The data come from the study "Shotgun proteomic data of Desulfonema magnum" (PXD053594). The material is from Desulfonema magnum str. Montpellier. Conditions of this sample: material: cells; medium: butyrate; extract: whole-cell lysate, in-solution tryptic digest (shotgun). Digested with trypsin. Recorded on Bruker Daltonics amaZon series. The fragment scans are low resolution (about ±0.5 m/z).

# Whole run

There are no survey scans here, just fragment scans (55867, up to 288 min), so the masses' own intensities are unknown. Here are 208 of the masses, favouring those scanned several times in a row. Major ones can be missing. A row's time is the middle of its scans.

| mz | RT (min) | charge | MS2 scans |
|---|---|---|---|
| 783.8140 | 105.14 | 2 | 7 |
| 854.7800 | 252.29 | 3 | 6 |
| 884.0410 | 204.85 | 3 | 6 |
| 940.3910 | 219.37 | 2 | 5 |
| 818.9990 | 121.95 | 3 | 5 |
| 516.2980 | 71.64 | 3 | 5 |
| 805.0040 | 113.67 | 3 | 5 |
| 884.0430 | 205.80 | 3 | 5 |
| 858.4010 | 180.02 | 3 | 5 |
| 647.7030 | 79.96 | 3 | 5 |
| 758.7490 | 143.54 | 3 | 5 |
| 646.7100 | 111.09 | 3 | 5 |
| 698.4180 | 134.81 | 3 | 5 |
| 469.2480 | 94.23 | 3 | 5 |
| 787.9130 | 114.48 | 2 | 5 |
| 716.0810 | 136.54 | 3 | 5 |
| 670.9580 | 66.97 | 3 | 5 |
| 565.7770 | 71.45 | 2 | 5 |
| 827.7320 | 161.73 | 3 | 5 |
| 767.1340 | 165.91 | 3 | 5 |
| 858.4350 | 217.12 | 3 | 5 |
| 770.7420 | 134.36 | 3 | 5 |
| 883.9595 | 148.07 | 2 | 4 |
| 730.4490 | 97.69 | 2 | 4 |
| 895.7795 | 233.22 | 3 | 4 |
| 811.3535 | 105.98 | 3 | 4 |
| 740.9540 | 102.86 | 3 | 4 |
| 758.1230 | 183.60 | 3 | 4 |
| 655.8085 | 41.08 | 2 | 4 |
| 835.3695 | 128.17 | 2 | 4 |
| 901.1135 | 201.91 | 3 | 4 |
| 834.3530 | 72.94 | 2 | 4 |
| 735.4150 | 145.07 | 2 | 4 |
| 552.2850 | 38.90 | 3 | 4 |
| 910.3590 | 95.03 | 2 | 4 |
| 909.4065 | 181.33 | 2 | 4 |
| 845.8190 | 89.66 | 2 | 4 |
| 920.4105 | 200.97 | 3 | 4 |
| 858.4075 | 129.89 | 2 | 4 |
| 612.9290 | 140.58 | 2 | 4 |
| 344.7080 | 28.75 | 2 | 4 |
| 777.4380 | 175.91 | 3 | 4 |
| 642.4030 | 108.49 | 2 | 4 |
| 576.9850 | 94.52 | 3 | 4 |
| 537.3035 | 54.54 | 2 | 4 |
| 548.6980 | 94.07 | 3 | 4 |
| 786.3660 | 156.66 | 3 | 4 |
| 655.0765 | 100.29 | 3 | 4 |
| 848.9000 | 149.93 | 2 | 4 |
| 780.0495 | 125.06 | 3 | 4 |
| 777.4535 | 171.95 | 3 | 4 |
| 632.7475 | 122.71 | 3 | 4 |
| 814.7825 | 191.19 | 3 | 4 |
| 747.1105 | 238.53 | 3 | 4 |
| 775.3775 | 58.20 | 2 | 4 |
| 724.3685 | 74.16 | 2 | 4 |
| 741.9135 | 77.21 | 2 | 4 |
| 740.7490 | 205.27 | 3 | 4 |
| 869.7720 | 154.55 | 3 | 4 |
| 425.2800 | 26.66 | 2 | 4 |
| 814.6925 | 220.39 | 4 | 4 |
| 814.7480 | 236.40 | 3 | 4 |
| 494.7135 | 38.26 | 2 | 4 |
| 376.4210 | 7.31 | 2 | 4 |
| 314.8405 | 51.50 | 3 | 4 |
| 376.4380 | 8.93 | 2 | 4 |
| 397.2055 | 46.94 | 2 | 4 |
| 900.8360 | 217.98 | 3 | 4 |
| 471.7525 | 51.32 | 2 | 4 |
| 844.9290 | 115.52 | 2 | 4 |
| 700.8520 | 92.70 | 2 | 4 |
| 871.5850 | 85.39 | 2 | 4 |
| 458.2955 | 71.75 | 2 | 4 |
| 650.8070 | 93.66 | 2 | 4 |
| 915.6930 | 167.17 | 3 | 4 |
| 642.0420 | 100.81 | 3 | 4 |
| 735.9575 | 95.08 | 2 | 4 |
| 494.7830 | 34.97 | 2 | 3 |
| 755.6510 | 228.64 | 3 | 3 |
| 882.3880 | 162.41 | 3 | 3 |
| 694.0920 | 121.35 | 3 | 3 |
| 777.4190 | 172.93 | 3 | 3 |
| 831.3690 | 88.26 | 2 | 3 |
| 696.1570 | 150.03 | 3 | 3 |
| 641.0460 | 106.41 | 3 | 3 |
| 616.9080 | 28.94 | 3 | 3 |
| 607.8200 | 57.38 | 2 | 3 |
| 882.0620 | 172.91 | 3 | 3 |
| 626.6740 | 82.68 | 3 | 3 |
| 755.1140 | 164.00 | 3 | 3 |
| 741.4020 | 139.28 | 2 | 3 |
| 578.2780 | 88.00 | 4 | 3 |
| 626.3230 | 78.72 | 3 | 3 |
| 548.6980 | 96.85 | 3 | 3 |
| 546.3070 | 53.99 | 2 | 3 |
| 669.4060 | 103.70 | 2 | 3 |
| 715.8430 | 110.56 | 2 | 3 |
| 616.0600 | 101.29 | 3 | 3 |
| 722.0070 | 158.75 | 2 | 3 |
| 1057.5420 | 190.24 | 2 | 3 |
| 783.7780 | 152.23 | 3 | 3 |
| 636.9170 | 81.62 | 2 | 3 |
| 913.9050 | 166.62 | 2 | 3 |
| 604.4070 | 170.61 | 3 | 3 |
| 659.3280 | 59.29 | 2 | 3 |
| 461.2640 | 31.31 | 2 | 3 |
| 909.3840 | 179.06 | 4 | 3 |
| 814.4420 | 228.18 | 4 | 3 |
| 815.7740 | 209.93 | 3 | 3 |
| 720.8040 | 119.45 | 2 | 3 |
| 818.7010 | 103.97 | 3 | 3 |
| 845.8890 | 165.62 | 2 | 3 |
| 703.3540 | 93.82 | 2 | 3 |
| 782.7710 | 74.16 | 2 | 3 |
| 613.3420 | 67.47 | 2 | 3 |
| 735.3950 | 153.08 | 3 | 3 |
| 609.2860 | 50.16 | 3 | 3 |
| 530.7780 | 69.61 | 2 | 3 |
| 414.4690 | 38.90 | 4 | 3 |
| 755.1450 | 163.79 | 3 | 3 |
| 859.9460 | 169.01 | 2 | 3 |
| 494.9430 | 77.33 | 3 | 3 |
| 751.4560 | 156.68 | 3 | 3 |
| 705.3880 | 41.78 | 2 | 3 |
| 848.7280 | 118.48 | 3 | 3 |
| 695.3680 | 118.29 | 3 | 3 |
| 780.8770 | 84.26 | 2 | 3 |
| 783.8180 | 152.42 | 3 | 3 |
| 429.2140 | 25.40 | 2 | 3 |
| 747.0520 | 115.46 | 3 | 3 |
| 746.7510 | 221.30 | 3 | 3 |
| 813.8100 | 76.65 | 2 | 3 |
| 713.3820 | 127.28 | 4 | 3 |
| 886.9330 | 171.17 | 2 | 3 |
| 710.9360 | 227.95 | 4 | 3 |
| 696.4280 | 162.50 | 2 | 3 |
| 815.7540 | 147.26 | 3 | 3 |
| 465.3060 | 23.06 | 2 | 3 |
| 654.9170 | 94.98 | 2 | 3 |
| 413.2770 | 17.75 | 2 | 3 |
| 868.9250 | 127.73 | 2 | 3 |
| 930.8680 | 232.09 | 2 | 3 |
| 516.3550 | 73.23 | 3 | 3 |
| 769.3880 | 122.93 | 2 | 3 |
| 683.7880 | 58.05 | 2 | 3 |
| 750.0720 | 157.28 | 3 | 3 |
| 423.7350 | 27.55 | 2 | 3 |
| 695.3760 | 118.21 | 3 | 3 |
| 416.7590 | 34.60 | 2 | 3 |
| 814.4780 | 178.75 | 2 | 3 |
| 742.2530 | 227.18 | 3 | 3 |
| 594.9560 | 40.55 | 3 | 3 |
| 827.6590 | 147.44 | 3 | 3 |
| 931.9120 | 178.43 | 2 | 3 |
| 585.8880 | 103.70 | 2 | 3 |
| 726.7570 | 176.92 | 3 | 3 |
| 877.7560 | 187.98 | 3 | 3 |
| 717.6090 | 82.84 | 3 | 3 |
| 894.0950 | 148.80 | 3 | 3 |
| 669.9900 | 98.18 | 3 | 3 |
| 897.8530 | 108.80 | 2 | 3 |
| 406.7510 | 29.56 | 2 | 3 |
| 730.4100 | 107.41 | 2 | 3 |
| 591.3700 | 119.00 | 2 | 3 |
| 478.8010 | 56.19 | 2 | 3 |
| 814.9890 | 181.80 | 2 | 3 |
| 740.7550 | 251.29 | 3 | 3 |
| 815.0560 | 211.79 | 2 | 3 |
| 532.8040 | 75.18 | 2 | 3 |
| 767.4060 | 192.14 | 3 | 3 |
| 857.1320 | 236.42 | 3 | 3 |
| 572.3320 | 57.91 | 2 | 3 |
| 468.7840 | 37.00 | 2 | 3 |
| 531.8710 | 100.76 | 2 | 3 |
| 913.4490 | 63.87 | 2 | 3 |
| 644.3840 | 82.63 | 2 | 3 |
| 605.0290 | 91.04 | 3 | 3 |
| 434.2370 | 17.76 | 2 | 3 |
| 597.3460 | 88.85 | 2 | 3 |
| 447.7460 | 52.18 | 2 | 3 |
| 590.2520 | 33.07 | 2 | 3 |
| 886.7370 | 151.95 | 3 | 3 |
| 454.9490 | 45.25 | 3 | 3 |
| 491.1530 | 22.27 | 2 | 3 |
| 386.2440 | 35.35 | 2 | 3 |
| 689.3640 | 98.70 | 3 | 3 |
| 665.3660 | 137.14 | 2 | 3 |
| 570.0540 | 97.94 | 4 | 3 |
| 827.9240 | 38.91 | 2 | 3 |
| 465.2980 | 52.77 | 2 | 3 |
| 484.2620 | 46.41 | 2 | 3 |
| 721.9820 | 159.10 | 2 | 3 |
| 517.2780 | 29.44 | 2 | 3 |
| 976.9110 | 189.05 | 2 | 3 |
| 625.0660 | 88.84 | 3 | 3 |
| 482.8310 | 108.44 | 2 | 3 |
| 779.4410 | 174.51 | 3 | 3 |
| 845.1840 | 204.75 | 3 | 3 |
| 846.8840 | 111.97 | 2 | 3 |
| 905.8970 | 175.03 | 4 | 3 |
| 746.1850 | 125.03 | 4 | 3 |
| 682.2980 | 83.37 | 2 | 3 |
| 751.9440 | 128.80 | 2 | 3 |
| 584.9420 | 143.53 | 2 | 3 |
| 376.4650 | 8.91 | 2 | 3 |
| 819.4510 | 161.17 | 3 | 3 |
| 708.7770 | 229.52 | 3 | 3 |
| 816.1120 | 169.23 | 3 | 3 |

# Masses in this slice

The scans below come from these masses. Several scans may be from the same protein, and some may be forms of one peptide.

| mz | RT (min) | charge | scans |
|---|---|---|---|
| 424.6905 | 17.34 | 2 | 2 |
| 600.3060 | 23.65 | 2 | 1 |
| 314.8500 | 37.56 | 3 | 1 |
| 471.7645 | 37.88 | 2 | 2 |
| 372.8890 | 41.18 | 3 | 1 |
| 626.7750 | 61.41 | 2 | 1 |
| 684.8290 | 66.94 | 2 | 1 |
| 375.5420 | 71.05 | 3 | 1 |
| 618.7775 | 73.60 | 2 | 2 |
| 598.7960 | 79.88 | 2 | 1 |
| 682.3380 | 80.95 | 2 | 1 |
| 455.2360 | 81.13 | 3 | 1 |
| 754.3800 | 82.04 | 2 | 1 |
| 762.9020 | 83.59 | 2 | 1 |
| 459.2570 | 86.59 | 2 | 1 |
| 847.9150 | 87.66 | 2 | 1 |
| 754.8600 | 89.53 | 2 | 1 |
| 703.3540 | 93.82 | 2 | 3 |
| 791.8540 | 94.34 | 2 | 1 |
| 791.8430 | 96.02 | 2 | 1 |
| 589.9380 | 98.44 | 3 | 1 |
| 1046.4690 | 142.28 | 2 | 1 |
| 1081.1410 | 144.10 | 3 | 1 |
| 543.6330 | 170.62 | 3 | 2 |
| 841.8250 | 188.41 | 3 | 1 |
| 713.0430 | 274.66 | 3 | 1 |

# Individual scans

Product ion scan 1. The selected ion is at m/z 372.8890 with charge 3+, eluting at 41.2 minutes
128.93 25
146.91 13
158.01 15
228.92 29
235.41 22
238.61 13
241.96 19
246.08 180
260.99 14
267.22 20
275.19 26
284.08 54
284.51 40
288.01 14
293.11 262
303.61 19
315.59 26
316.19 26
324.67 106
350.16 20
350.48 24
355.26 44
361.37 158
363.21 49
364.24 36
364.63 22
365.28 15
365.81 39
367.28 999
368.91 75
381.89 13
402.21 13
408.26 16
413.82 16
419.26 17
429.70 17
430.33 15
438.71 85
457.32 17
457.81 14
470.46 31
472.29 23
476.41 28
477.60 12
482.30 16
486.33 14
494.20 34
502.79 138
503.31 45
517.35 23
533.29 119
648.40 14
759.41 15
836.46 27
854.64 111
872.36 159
Best candidate: IKLDNGTEVK
Match probability: 98%
Could also be: none
Source protein: Sulfite reductase, dissimilatory-type, subunit beta (dsrB, A0A975GSN7)
Fragment assignments:
y(2): 246.08
y(5)^2: 267.22
b(5)^2: 293.11
y(6)^2: 324.67
b(3): 355.26
parent-18^3: 367.28
y(8)^2: 438.71
b(4): 470.46
y(4): 476.41
y(5): 533.29

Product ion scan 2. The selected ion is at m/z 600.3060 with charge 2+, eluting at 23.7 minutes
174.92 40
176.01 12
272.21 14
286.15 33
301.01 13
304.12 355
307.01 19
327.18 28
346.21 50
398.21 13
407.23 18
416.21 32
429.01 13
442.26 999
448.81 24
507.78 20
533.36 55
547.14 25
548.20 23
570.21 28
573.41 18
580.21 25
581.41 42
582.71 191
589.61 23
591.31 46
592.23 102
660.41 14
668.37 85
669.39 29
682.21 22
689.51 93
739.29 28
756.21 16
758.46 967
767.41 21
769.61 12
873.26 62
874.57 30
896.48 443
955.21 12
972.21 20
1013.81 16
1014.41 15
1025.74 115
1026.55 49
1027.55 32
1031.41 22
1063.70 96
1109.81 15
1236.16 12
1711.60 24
Best candidate: AVRDPEVEER
Match probability: 99%
Could also be: none
Source protein: Adenylylsulfate reductase, subunit alpha (aprA, A0A975BU68)
Fragment assignments:
y(1): 174.92
y(2)-18: 286.15
y(2): 304.12
b(3): 327.18
y(3)-17: 416.21
b(4): 442.26
b(8)^2: 448.81
parent-18^2: 591.31
parent-17^2: 592.23
b(6): 668.37
b(6) M+1: 669.39
a(7): 739.29
y(6): 758.46
b(7): 767.41
y(7): 873.26
b(8): 896.48
b(9): 1025.74
b(9) M+1: 1026.55

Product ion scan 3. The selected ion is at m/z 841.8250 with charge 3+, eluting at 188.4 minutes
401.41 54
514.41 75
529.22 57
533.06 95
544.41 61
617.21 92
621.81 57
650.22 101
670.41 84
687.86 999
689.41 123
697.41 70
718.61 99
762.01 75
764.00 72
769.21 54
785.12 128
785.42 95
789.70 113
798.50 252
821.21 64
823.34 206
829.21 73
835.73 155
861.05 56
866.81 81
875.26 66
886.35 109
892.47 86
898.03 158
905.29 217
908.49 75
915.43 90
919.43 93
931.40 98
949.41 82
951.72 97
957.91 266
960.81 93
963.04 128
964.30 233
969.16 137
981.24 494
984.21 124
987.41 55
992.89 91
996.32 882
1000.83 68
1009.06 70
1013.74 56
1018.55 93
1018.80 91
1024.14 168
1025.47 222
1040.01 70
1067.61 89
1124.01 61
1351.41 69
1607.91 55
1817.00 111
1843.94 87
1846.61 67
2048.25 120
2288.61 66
Best candidate: ILMQVEDKPLLWYVIHRLKK as its M+1 isotope
Match probability: 80%
Could also be: none
Source protein: Transferase domains-containing protein (dnm_039390, A0A975GNL4), if the peptide is right
Fragment assignments:
y(8)^2: 529.22
y(4): 544.41
y(9)^2: 621.81
b(6)-17: 697.41
b(7): 829.21
parent-18^3: 835.73
y(14)^2: 905.29
y(15)-18^2: 960.81
b(16)-18^2: 981.24

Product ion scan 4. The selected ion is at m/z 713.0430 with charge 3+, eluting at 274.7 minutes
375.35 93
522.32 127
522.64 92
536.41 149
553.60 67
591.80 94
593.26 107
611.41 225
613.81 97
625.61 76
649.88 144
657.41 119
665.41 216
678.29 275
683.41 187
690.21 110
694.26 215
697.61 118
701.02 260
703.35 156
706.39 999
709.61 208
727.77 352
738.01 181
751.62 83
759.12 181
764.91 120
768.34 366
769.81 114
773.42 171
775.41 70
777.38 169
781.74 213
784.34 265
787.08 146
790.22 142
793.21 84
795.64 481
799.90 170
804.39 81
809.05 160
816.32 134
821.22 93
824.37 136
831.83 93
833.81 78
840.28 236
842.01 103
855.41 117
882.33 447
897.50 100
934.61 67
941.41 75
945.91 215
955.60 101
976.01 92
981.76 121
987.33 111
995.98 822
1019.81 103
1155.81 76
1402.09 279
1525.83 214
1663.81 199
Best candidate: EVDILIVGGGMAAC(cam)GTAFEVK
Match probability: 99%
Could also be: none
Source protein: Adenylylsulfate reductase, subunit alpha (aprA, A0A975BU68)
Fragment assignments:
y(3): 375.35
y(4): 522.32
y(5): 593.26
b(13)^2: 613.81
y(13)^2: 649.88
b(6)-18: 665.41
y(14)^2: 678.29
b(6): 683.41
y(6) or b(14)^2: 694.26
y(15)^2: 727.77
y(7): 751.62
y(16)-18^2: 775.41
y(16)^2: 784.34
b(18)^2: 882.33
y(18)^2: 897.50
b(20)^2: 995.98
b(12): 1155.81

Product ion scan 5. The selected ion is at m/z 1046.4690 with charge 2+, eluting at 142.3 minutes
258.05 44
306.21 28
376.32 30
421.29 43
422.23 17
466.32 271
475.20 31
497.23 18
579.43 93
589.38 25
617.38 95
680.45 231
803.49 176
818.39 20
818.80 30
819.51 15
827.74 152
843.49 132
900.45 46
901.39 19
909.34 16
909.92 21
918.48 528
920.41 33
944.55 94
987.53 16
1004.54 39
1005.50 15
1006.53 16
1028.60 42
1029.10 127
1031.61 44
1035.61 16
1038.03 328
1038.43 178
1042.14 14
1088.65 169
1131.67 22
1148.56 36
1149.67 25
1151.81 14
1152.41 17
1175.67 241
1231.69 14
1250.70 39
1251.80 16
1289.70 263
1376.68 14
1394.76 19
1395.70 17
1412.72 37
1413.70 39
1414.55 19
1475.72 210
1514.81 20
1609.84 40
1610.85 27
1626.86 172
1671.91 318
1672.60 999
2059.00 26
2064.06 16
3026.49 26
Best candidate: AWYPVWNSGSTYTLC(cam)MR
Match probability: 99%
Could also be: none
Source protein: Adenylylsulfate reductase, subunit alpha (aprA, A0A975BU68)
Fragment assignments:
b(2): 258.05
y(2): 306.21
b(3): 421.29
b(3) M+1: 422.23
y(3): 466.32
y(4): 579.43
a(5): 589.38
b(5): 617.38
y(5): 680.45
b(6): 803.49
y(14)-18^2: 827.74
y(6): 843.49
b(7)-17: 900.45
b(7)-17 M+1: 901.39
y(7): 944.55
b(8)-17: 987.53
b(8): 1004.54
b(8) M+1: 1005.50
y(8): 1031.61
parent-17^2: 1038.43
y(9): 1088.65
b(10)-17: 1131.67
b(10): 1148.56
b(10) M+1: 1149.67
y(10): 1175.67
b(11)-18: 1231.69
y(11): 1289.70
b(12)-18: 1394.76
b(12): 1412.72
b(12) M+1: 1413.70
y(12): 1475.72
b(14)-17: 1609.84
b(14)-17 M+1: 1610.85
b(14): 1626.86
y(14): 1671.91

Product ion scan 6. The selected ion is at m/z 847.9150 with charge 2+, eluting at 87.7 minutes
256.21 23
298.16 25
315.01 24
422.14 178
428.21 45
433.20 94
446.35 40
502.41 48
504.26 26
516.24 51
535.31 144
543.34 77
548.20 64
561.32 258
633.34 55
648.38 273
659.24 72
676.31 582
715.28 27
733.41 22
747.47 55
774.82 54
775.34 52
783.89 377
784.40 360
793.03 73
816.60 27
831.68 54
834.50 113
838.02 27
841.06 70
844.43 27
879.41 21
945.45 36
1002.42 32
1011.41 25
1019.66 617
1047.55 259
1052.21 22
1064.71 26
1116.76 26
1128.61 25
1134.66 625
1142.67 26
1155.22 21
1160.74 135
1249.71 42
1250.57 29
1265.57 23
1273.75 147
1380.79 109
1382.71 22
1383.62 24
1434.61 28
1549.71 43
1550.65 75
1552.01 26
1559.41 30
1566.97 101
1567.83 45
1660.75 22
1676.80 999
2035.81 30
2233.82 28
Best candidate: KWMDDGQSVLLC(cam)DK
Match probability: 99%
Could also be: none
Source protein: Adenylylsulfate reductase, subunit alpha (aprA, A0A975BU68)
Fragment assignments:
b(2)-17: 298.16
y(3): 422.14
b(3)-18: 428.21
b(3): 446.35
y(4): 535.31
b(4)-18: 543.34
b(4): 561.32
y(5): 648.38
b(5)-17: 659.24
b(5): 676.31
b(6)-18: 715.28
b(6): 733.41
y(6): 747.47
y(13)^2: 783.89
y(7)-18: 816.60
y(7): 834.50
b(7)-17: 844.43
y(9): 1019.66
b(9): 1047.55
y(10): 1134.66
b(10)-18: 1142.67
b(10): 1160.74
y(11): 1249.71
y(11) M+1: 1250.57
b(11): 1273.75
y(12): 1380.79
y(13)-17: 1549.71
y(13): 1566.97
y(13) M+1: 1567.83

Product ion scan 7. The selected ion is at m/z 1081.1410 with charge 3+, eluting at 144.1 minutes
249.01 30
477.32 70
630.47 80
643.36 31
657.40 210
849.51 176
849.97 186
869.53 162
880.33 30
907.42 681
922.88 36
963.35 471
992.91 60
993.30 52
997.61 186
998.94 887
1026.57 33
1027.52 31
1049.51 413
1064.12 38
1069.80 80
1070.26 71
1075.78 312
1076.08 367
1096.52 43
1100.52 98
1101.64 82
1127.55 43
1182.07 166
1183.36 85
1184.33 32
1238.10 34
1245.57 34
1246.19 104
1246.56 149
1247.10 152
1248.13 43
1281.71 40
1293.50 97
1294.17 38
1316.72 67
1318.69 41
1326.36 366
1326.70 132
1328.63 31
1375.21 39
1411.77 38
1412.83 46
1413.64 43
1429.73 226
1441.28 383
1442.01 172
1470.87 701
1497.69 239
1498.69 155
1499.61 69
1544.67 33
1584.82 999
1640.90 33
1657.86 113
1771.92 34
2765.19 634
Best candidate: TFLDNC(cam)EYTTAIDINPNYVKPDGMMYR
Match probability: 99%
Could also be: none
Source protein: Adenylylsulfate reductase, subunit alpha (aprA, A0A975BU68)
Fragment assignments:
b(4): 477.32
y(10)^2: 630.47
y(5): 657.40
y(14)^2: 849.51
y(7): 869.53
b(7): 880.33
y(23)^3: 922.88
y(16)^2: 963.35
y(8): 997.61
y(17)^2 or y(25)^3: 998.94
b(8)-17: 1026.57
y(18)^2: 1049.51
y(9): 1096.52
y(19)^2: 1100.52
b(9)-17: 1127.55
b(10): 1245.57
y(21)^2: 1246.56
b(22)^2: 1293.50
b(11): 1316.72
y(22)^2: 1326.36
b(12)-18: 1411.77
b(12)-17: 1412.83
b(12)-17 M+1: 1413.64
b(12): 1429.73
y(12): 1470.87
b(13): 1544.67
y(13): 1584.82
b(14)-17: 1640.90
b(14): 1657.86
b(15): 1771.92
y(23): 2765.19

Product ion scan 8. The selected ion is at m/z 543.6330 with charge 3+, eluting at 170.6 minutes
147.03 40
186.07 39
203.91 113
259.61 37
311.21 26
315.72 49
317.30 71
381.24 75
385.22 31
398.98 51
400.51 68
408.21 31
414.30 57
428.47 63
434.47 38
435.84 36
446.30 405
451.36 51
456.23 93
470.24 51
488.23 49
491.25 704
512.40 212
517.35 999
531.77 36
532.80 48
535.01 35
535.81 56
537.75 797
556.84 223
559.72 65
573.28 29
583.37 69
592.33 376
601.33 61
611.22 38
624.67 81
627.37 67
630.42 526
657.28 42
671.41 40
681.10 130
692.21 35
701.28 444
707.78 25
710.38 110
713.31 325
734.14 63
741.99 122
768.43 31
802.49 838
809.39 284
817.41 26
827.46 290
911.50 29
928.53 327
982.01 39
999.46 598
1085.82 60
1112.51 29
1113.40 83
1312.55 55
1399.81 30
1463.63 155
Best candidate: GPILMDTVTALAELGK
Match probability: 99%
Could also be: none
Source protein: Adenylylsulfate reductase, subunit alpha (aprA, A0A975BU68)
Fragment assignments:
y(1): 147.03
y(2)-18: 186.07
y(6)^2: 315.72
y(3): 317.30
b(4): 381.24
b(8)^2: 414.30
y(4): 446.30
y(9)^2: 451.36
b(9)-18^2 or b(9)-17^2: 456.23
b(10)-18^2: 491.25
b(5): 512.40
y(5): 517.35
parent-18^3: 537.75
b(11)^2: 556.84
b(12)-18^2: 583.37
b(12)^2: 592.33
y(12)^2: 624.67
b(6): 627.37
y(6): 630.42
y(13)^2: 681.10
y(7): 701.28
b(7)-18: 710.38
b(14)^2: 713.31
b(15)^2: 741.99
y(8): 802.49
b(8)-18: 809.39
b(8): 827.46
b(9): 928.53
b(10): 999.46
b(11): 1112.51

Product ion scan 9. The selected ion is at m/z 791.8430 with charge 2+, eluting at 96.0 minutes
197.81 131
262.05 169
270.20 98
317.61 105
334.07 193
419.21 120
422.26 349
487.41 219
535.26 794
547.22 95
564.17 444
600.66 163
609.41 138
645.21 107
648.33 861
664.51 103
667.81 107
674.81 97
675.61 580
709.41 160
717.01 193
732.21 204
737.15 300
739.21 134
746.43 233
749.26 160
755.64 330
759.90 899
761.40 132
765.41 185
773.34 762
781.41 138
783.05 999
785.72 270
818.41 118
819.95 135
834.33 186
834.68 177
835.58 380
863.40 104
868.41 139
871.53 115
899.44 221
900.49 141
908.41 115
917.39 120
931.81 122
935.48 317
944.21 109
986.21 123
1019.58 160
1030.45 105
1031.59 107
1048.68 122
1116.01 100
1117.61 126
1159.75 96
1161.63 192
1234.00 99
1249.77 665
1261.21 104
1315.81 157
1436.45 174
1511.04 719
Compared with scan 6, this peptide measures about 112.14 Da lighter. Shared peaks include scan 6's y(3), y(4), y(5), y(7), y(9) and y(11). Shifted by that mass: that scan's b(3) to 334.07 (b(2) here), b(5) to 564.17 (b(4) here), b(9) to 935.48 (b(8) here), b(11) to 1161.63 (b(10) here).
Best candidate: WM(ox)DDGQSVLLC(cam)DK
Match probability: 90%
Could also be: W(ox)MDDGQSVLLC(cam)DK (5%)
The site of the modification is ambiguous.
Source protein: Adenylylsulfate reductase, subunit alpha (aprA, A0A975BU68)
Fragment assignments (first sequence):
y(2): 262.05
b(2): 334.07
y(3): 422.26
y(4): 535.26
b(4): 564.17
y(5): 648.33
b(6)-17: 732.21
b(6): 749.26
parent-18^2: 783.05
b(7)-18: 818.41
y(7): 834.33
b(8)-18: 917.39
b(8): 935.48
y(9): 1019.58
b(9)-18: 1030.45
b(9)-17: 1031.59
y(10)-17: 1117.61
b(10): 1161.63
y(11): 1249.77
b(12): 1436.45

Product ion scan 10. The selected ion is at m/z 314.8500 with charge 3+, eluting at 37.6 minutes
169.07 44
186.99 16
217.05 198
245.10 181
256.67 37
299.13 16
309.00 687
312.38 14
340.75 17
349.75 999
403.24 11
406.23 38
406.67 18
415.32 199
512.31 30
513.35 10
Best candidate: LMSVSHIR
Match probability: 90%
Could also be: none
Source protein: Sulfite reductase, dissimilatory-type, subunit beta (dsrB, A0A975GSN7)
Fragment assignments:
a(2): 217.05
b(2): 245.10
y(4)^2: 256.67
parent-18^3: 309.00
y(6)^2: 349.75
y(7)-18^2: 406.23
y(7)^2: 415.32
y(4): 512.31
y(4) M+1: 513.35

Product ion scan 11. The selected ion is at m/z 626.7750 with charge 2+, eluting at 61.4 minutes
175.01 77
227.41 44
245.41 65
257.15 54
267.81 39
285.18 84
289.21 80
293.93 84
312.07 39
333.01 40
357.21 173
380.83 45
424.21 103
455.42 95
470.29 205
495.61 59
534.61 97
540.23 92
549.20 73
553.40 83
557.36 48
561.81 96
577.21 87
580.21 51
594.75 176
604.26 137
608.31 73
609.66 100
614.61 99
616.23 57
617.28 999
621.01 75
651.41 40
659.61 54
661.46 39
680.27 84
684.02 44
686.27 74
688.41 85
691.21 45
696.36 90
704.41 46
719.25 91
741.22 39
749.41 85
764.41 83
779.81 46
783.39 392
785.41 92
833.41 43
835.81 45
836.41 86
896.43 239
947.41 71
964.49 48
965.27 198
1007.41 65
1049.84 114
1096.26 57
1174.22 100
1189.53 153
Best candidate: VGAELSM(ox)MENR
Match probability: 95%
Could also be: none
Source protein: Adenylylsulfate reductase, subunit alpha (aprA, A0A975BU68)
Fragment assignments:
y(1): 175.01
y(2): 289.21
b(4): 357.21
b(5): 470.29
y(4): 549.20
b(6): 557.36
y(10)^2: 577.21
b(7)-18: 686.27
y(5): 696.36
b(7): 704.41
y(6): 783.39
y(7): 896.43
b(9)-17: 947.41
b(9): 964.49
y(8)-18: 1007.41

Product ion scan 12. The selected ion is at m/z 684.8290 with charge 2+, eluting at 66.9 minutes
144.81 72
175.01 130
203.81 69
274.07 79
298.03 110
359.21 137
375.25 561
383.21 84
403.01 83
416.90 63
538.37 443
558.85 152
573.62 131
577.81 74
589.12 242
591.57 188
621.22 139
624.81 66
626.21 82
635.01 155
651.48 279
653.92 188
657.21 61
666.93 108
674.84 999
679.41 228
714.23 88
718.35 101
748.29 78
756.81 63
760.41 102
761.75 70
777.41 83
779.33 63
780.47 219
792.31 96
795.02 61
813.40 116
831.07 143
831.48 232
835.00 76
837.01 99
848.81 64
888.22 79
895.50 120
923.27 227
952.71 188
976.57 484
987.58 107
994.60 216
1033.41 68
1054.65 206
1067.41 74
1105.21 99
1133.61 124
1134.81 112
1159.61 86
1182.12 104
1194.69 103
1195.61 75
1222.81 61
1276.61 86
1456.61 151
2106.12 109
Best candidate: VSETGDELYTVR
Match probability: 99%
Could also be: none
Source protein: Sulfite reductase, dissimilatory-type, subunit beta (dsrB, A0A975GSN7)
Fragment assignments:
y(1): 175.01
y(2): 274.07
b(3)-18: 298.03
y(3): 375.25
y(4): 538.37
b(6): 589.12
y(5): 651.48
b(7): 718.35
y(6): 780.47
b(8)-18: 813.40
b(8): 831.48
y(7): 895.50
y(8): 952.71
b(9)-18: 976.57
b(9): 994.60
a(10): 1067.41
b(11): 1194.69
b(11) M+1: 1195.61

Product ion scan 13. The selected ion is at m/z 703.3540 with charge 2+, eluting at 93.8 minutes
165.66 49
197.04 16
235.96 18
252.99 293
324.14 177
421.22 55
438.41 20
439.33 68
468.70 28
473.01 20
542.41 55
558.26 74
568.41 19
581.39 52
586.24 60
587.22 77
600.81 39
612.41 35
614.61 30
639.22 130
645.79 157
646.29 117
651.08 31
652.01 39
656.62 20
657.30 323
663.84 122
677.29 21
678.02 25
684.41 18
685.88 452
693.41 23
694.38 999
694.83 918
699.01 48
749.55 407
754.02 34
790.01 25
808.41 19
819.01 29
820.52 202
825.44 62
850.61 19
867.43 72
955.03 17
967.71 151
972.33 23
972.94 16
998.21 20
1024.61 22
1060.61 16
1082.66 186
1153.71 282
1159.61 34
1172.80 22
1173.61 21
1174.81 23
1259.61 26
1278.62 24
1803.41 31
Best candidate: DHADFAPAFSLSK
Match probability: 99%
Could also be: none
Source protein: Adenylylsulfate reductase, subunit alpha (aprA, A0A975BU68)
Fragment assignments:
b(2): 252.99
b(3): 324.14
b(4)-18: 421.22
b(4): 439.33
a(5): 558.26
b(5)-18: 568.41
y(5): 581.39
b(5): 586.24
b(6)-18: 639.22
y(12)^2: 645.79
b(6): 657.30
parent-18^2: 694.38
y(7): 749.55
y(8): 820.52
b(8): 825.44
y(9): 967.71
b(9): 972.33
y(10): 1082.66
y(11): 1153.71
b(11): 1172.80
b(12): 1259.61

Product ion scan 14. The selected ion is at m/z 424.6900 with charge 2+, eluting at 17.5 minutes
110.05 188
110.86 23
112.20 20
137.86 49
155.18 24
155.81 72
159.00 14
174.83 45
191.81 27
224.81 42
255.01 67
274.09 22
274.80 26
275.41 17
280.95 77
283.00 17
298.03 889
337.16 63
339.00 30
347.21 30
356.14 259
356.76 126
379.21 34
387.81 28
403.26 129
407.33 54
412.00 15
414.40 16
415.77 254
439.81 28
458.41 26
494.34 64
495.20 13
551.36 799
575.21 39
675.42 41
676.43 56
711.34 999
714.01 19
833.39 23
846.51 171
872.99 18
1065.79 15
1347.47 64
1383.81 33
Best candidate: HC(cam)GGYVR
Match probability: 99%
Could also be: none
Source protein: Sulfite reductase, dissimilatory-type, subunit beta (dsrB, A0A975GSN7)
Fragment assignments:
y(2): 274.09
b(2): 298.03
b(3)-18: 337.16
y(6)^2: 356.14
parent-18^2: 415.77
y(4): 494.34
y(4) M+1: 495.20
y(5): 551.36
b(5): 575.21
y(6): 711.34

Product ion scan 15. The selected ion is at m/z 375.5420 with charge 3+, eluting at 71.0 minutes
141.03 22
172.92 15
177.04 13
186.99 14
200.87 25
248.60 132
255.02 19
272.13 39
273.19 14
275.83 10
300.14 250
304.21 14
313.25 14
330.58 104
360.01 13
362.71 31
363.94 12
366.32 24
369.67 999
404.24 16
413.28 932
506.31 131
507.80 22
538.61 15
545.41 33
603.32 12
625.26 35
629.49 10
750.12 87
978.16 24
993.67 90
Best candidate: IWTVEAHLR
Match probability: 99%
Could also be: none
Source protein: Adenylylsulfate reductase, subunit alpha (aprA, A0A975BU68)
Fragment assignments:
y(4)^2: 248.60
a(2): 272.13
b(2): 300.14
y(6)^2: 362.71
parent-18^3: 369.67
y(7)^2: 413.28
y(8)^2: 506.31
y(5): 625.26
y(8)-18: 993.67

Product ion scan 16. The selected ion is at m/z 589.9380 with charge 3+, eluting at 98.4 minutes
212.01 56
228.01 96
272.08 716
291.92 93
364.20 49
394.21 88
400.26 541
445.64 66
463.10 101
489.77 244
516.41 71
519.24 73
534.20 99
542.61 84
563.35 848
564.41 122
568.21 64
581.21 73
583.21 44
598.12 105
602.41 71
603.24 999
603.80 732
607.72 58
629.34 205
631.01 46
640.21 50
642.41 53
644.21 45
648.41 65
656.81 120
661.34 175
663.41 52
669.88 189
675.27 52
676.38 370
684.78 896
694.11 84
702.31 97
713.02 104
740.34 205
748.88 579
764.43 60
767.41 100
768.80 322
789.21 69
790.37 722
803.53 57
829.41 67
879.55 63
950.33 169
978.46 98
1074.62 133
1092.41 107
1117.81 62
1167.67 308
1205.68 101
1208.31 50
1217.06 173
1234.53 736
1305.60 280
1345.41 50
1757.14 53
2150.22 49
Best candidate: TMMVAC(cam)GGAVNIYQPR
Match probability: 99%
Could also be: none
Source protein: Adenylylsulfate reductase, subunit alpha (aprA, A0A975BU68)
Fragment assignments:
y(2): 272.08
b(3): 364.20
y(3): 400.26
b(4): 463.10
b(10)^2: 489.77
b(5): 534.20
y(4): 563.35
y(4) M+1: 564.41
b(12)^2: 603.24
y(5): 676.38
b(13)^2: 684.78
b(6) or y(13)-18^2: 694.11
b(14)^2: 748.88
y(14)^2: 768.80
y(6): 790.37
b(10): 978.46
y(10): 1074.62
b(11): 1092.41
b(12): 1205.68
y(11): 1234.53
y(12): 1305.60

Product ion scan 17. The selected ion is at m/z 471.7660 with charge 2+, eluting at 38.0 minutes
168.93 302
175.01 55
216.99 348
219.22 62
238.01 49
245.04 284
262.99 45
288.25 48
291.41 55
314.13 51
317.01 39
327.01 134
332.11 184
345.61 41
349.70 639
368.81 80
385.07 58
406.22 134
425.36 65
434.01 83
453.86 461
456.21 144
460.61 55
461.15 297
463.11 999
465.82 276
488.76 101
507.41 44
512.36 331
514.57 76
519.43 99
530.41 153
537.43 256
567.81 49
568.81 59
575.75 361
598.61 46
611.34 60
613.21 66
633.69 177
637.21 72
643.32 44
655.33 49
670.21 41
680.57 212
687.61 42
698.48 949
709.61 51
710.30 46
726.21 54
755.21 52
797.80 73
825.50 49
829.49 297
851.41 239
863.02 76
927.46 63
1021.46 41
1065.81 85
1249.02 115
Same neutral mass as scan 10, in a different charge state and at about the same time. Shared peaks include scan 10's b(2), y(4) and y(6)^2.
Best candidate: LMSVSHIR
Match probability: 99%
Could also be: none
Source protein: Sulfite reductase, dissimilatory-type, subunit beta (dsrB, A0A975GSN7)
Fragment assignments:
a(2): 216.99
b(2): 245.04
y(2): 288.25
b(3)-18: 314.13
b(3): 332.11
y(6)^2: 349.70
y(7)-18^2: 406.22
y(3): 425.36
parent-18^2: 463.11
y(4): 512.36
y(5): 611.34
b(6): 655.33
y(6): 698.48
y(7): 829.49

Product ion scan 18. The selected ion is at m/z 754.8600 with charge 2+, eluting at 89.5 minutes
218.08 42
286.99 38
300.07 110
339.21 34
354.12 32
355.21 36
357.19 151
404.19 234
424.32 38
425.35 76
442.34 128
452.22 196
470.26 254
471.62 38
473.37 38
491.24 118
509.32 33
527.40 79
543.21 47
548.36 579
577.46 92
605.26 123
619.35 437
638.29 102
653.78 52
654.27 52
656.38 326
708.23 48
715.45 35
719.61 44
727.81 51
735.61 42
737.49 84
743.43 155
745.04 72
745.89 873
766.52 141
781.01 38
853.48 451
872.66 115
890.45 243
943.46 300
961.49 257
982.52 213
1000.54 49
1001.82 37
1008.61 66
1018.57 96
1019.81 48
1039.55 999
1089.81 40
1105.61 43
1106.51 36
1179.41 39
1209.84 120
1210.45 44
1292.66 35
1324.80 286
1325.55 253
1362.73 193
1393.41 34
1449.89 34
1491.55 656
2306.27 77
Best candidate: ALN(deam)GLGESFAGSDAAK
Match probability: 98%
Could also be: none
Source protein: Adenylylsulfate reductase, subunit alpha (aprA, A0A975BU68)
Fragment assignments:
y(2): 218.08
b(3): 300.07
b(4)-18: 339.21
b(4): 357.19
y(4): 404.19
a(5): 442.34
b(5)-18: 452.22
b(5): 470.26
y(5)-18: 473.37
y(5): 491.24
b(6)-18: 509.32
b(6): 527.40
y(6): 548.36
y(13)^2: 605.26
y(7): 619.35
b(7)-18: 638.29
y(14)-18^2: 653.78
b(7): 656.38
a(8): 715.45
y(15)^2: 719.61
b(8): 743.43
parent-18^2: 745.89
y(8): 766.52
y(9): 853.48
b(9): 890.45
b(10)-18: 943.46
b(10): 961.49
y(10): 982.52
b(11)-18: 1000.54
b(11): 1018.57
y(11): 1039.55
b(12): 1105.61
b(12) M+1: 1106.51
y(14): 1324.80
b(15): 1362.73

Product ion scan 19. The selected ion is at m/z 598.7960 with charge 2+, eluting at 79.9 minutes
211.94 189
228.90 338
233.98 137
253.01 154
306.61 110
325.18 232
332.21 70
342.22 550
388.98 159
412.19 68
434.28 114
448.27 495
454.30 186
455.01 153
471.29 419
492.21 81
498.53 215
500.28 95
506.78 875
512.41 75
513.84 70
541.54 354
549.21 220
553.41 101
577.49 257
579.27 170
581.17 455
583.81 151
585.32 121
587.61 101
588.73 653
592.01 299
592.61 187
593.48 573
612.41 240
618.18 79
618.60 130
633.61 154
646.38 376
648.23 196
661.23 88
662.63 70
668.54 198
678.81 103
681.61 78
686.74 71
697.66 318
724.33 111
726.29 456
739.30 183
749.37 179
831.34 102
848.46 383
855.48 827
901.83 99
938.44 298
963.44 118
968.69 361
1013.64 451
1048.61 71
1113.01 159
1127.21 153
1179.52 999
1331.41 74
Best candidate: NNIEFMVDSK
Match probability: 99%
Could also be: none
Source protein: Sulfite reductase, dissimilatory-type, subunit beta (dsrB, A0A975GSN7)
Fragment assignments:
b(3)-17: 325.18
y(3)-17: 332.21
b(3): 342.22
y(4): 448.27
b(4)-17: 454.30
b(4): 471.29
y(5): 579.27
b(5): 618.18
y(6): 726.29
b(6): 749.37
b(7)-17: 831.34
b(7): 848.46
y(7): 855.48
b(8): 963.44
y(8): 968.69

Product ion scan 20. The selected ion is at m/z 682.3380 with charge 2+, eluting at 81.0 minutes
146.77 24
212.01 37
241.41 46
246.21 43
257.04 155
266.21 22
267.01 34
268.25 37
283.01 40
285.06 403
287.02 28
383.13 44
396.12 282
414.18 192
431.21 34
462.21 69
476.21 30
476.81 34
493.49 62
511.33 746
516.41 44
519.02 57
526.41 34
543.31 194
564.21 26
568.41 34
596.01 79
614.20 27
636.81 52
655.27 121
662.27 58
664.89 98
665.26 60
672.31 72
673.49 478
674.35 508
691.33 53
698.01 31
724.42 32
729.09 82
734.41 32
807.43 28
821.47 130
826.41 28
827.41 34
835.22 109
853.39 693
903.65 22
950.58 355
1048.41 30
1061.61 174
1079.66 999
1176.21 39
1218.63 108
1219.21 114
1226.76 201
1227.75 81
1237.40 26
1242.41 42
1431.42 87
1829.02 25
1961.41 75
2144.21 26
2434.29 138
Best candidate: HFEEFYPPAVK
Match probability: 99%
Could also be: none
Source protein: Sulfite reductase, dissimilatory-type, subunit beta (dsrB, A0A975GSN7)
Fragment assignments:
y(2): 246.21
a(2): 257.04
b(2)-18: 267.01
b(2): 285.06
b(3)-18: 396.12
b(3) or y(4): 414.18
y(5): 511.33
b(4): 543.31
a(5): 662.27
b(5)-18: 672.31
parent-18^2: 673.49
y(6): 674.35
y(7): 821.47
b(6)-18: 835.22
b(6): 853.39
y(8): 950.58
y(9)-18: 1061.61
y(9): 1079.66
y(10): 1226.76
y(10) M+1: 1227.75

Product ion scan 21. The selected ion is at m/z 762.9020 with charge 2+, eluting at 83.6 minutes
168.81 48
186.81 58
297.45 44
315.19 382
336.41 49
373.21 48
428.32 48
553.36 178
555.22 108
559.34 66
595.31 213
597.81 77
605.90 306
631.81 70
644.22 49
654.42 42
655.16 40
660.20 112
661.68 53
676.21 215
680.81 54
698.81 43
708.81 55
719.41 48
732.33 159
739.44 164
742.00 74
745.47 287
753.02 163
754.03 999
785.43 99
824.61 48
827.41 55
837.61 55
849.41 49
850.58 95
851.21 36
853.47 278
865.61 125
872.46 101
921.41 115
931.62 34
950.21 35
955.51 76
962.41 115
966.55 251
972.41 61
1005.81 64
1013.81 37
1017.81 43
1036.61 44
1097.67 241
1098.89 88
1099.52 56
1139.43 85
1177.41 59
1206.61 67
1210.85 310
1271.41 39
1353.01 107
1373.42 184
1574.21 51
Best candidate: WQIMINGESYKR
Match probability: 99%
Could also be: none
Source protein: Adenylylsulfate reductase, subunit alpha (aprA, A0A975BU68)
Fragment assignments:
b(2): 315.19
b(3): 428.32
y(4): 553.36
b(4): 559.34
y(10)^2: 605.90
b(5)-18: 654.42
b(11)^2: 676.21
y(6): 739.44
parent-18^2: 754.03
y(7): 853.47
b(8)-17: 955.51
y(8): 966.55
b(8): 972.41
y(9): 1097.67
y(10): 1210.85

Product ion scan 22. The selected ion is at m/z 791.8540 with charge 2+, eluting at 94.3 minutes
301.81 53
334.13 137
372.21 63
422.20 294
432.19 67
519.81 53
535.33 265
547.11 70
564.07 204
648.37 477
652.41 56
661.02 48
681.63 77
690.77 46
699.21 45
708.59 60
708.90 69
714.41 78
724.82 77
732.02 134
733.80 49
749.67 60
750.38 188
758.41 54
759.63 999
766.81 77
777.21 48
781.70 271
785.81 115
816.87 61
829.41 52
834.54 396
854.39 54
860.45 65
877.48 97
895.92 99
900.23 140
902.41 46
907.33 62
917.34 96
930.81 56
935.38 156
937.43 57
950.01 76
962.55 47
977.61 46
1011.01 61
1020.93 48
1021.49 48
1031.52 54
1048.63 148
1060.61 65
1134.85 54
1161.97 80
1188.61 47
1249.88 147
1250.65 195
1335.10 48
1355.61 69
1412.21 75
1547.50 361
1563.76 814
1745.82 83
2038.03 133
The same precursor as scan 9, but 2 min earlier. Recurring here: that scan's b(2), b(4), b(8), y(3), y(4), y(5) and y(7).
Best candidate: WM(ox)DDGQSVLLC(cam)DK
Match probability: 80%
Could also be: W(ox)MDDGQSVLLC(cam)DK (15%)
The site of the modification is ambiguous.
Source protein: Adenylylsulfate reductase, subunit alpha (aprA, A0A975BU68)
Fragment assignments (first sequence):
b(2): 334.13
y(3): 422.20
b(3)-17: 432.19
y(4): 535.33
b(4): 564.07
y(5): 648.37
y(7): 834.54
a(8): 907.33
b(8)-18: 917.34
b(8): 935.38
y(8): 962.55
b(9)-17: 1031.52
b(9): 1048.63

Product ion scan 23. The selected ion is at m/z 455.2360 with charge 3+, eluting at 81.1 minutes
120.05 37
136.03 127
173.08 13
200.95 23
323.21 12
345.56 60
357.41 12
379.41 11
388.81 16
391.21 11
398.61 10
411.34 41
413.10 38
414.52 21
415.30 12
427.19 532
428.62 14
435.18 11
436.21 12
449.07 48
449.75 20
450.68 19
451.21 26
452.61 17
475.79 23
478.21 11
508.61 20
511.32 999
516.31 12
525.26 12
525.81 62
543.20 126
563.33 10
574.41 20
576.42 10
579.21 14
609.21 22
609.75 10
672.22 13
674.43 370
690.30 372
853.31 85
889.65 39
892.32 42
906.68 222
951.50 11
Same neutral mass as scan 20, at another charge and at about the same time. Shared peaks include scan 20's b(4), b(6), y(5) and y(6).
Best candidate: HFEEFYPPAVK
Match probability: 99%
Could also be: none
Source protein: Sulfite reductase, dissimilatory-type, subunit beta (dsrB, A0A975GSN7)
Fragment assignments:
imm. F: 120.05
imm. Y: 136.03
b(5)^2: 345.56
y(7)^2: 411.34
b(6)^2: 427.19
y(5): 511.32
b(4): 543.20
b(10)^2: 609.21
y(6): 674.43
b(5): 690.30
b(6): 853.31

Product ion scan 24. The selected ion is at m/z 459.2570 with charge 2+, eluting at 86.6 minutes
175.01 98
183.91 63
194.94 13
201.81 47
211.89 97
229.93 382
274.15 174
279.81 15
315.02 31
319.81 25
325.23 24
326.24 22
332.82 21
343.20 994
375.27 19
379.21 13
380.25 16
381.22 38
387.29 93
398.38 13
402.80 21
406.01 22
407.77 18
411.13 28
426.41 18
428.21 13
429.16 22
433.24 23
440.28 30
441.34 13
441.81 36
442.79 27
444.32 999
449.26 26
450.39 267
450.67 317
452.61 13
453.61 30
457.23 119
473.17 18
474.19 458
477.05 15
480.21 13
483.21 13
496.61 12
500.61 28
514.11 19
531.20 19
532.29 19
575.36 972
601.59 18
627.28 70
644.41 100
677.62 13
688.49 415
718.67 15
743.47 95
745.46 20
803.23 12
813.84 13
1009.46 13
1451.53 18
Best candidate: NDLMGLVR
Match probability: 99%
Could also be: none
Source protein: Adenylylsulfate reductase, subunit alpha (aprA, A0A975BU68)
Fragment assignments:
y(1): 175.01
b(2)-18: 211.89
b(2): 229.93
y(2): 274.15
b(3)-18: 325.23
b(3): 343.20
y(3): 387.29
y(4): 444.32
parent-18^2: 450.67
b(4)-17: 457.23
b(4): 474.19
b(5): 531.20
y(5): 575.36
b(6)-17: 627.28
b(6): 644.41
y(6): 688.49
b(7): 743.47

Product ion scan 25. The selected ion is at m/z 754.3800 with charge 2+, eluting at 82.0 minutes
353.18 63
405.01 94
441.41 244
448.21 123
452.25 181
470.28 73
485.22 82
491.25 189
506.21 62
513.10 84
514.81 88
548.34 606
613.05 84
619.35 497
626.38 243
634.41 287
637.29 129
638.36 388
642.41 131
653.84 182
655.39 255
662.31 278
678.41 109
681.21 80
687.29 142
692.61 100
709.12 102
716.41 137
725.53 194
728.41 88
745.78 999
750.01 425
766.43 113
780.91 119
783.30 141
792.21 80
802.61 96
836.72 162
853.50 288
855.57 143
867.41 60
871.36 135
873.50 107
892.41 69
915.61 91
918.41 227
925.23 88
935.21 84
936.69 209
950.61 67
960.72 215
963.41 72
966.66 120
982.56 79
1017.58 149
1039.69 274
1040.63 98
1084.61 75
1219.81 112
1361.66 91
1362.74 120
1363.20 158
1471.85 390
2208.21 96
Compared with scan 18, the neutral mass is about 0.96 Da lighter. The peaks in common include scan 18's y(5), y(6), y(7), y(8), y(9), y(10) and y(11).
Best candidate: ALNGLGESFAGSDAAK
Match probability: 99%
Could also be: none
Source protein: Adenylylsulfate reductase, subunit alpha (aprA, A0A975BU68)
Fragment assignments:
a(5): 441.41
b(5)-17: 452.25
y(5): 491.25
y(6): 548.34
y(7): 619.35
b(7)-18: 637.29
b(7)-17: 638.36
b(7): 655.39
y(14)^2: 662.31
parent-18^2: 745.78
y(8): 766.43
y(9): 853.50
y(10): 982.56
b(11): 1017.58
y(11): 1039.69
y(11) M+1: 1040.63
b(15): 1361.66

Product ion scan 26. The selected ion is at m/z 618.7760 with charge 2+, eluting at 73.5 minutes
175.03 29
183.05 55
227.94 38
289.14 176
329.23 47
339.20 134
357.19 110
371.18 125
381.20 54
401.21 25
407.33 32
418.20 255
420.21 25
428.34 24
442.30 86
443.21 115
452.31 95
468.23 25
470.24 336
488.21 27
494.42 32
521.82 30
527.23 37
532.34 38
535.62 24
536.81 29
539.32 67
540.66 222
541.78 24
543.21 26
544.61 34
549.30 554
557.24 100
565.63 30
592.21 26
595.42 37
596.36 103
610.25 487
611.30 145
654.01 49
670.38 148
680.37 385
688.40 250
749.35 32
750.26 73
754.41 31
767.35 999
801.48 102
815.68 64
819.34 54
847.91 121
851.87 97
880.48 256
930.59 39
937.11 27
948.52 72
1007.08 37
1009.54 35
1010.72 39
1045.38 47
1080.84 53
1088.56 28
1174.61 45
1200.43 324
Compared with scan 11, this peptide measures about 16.00 Da lighter. Shared peaks include that scan's b(4), b(5), b(6), y(1), y(2) and y(4). Moved by the same mass: scan 11's b(7) to 688.40, b(9) to 948.52, y(5) to 680.37, y(6) to 767.35, y(7) to 880.48.
Best candidate: VGAELSMMENR
Match probability: 99%
Could also be: none
Source protein: Adenylylsulfate reductase, subunit alpha (aprA, A0A975BU68)
Fragment assignments:
y(1): 175.03
y(2): 289.14
a(4): 329.23
b(4)-18: 339.20
b(4): 357.19
y(3)-17: 401.21
y(3): 418.20
a(5): 442.30
b(5)-18: 452.31
b(5): 470.24
b(6)-18: 539.32
y(9)^2: 540.66
y(4): 549.30
b(6): 557.24
b(7)-18: 670.38
y(5): 680.37
b(7): 688.40
y(6)-18: 749.35
y(6)-17: 750.26
y(6): 767.35
b(8)-18: 801.48
b(8): 819.34
y(7): 880.48
b(9): 948.52
y(8): 1009.54
b(10)-17: 1045.38

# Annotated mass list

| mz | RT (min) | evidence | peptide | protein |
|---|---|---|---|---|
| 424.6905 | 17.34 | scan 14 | HC(cam)GGYVR | dsrB |
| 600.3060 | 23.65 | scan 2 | AVRDPEVEER | aprA |
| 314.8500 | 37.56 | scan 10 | LMSVSHIR | dsrB |
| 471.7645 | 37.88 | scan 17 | LMSVSHIR | dsrB |
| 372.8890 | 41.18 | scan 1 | IKLDNGTEVK | dsrB |
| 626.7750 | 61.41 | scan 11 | VGAELSM(ox)MENR | aprA |
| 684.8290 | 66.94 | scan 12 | VSETGDELYTVR | dsrB |
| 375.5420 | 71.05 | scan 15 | IWTVEAHLR | aprA |
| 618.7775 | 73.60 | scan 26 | VGAELSMMENR | aprA |
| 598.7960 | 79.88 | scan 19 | NNIEFMVDSK | dsrB |
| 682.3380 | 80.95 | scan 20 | HFEEFYPPAVK | dsrB |
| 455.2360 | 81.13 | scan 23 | HFEEFYPPAVK | dsrB |
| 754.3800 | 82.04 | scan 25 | ALNGLGESFAGSDAAK | aprA |
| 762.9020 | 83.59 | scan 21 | WQIMINGESYKR | aprA |
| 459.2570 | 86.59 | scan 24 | NDLMGLVR | aprA |
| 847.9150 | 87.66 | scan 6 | KWMDDGQSVLLC(cam)DK | aprA |
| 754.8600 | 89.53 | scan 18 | ALN(deam)GLGESFAGSDAAK | aprA |
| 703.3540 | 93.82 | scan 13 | DHADFAPAFSLSK | aprA |
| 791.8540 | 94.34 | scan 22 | WM(ox)DDGQSVLLC(cam)DK (site uncertain) | aprA |
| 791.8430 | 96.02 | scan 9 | WM(ox)DDGQSVLLC(cam)DK (site uncertain) | aprA |
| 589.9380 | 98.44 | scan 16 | TMMVAC(cam)GGAVNIYQPR | aprA |
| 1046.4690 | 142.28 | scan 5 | AWYPVWNSGSTYTLC(cam)MR | aprA |
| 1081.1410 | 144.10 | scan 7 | TFLDNC(cam)EYTTAIDINPNYVKPDGMMYR | aprA |
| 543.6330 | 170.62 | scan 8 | GPILMDTVTALAELGK | aprA |
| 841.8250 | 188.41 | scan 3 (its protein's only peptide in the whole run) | ILMQVEDKPLLWYVIHRLKK as its M+1 isotope (uncertain) | Transferase domains-containing protein (A0A975GNL4), if the peptide is right (rests on one peptide) |
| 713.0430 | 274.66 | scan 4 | EVDILIVGGGMAAC(cam)GTAFEVK | aprA |

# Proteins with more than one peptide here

- Scans 1, 10, 12, 14, 17, 19, 20 and 23: 6 peptides of Sulfite reductase, dissimilatory-type, subunit beta (dsrB, A0A975GSN7). These scans cover residues 25-35, 55-66, 72-79, 88-94, 99-108 and 241-250 of its 382 residues.
- Scans 2, 4, 5, 6, 7, 8, 9, 11, 13, 15, 16, 18, 21, 22, 24, 25 and 26: 14 peptides of Adenylylsulfate reductase, subunit alpha (aprA, A0A975BU68). These scans cover residues 13-57, 91-98, 156-167, 221-236, 245-272, 296-311, 344-359, 487-499, 512-538 and 596-604 of its 660 residues.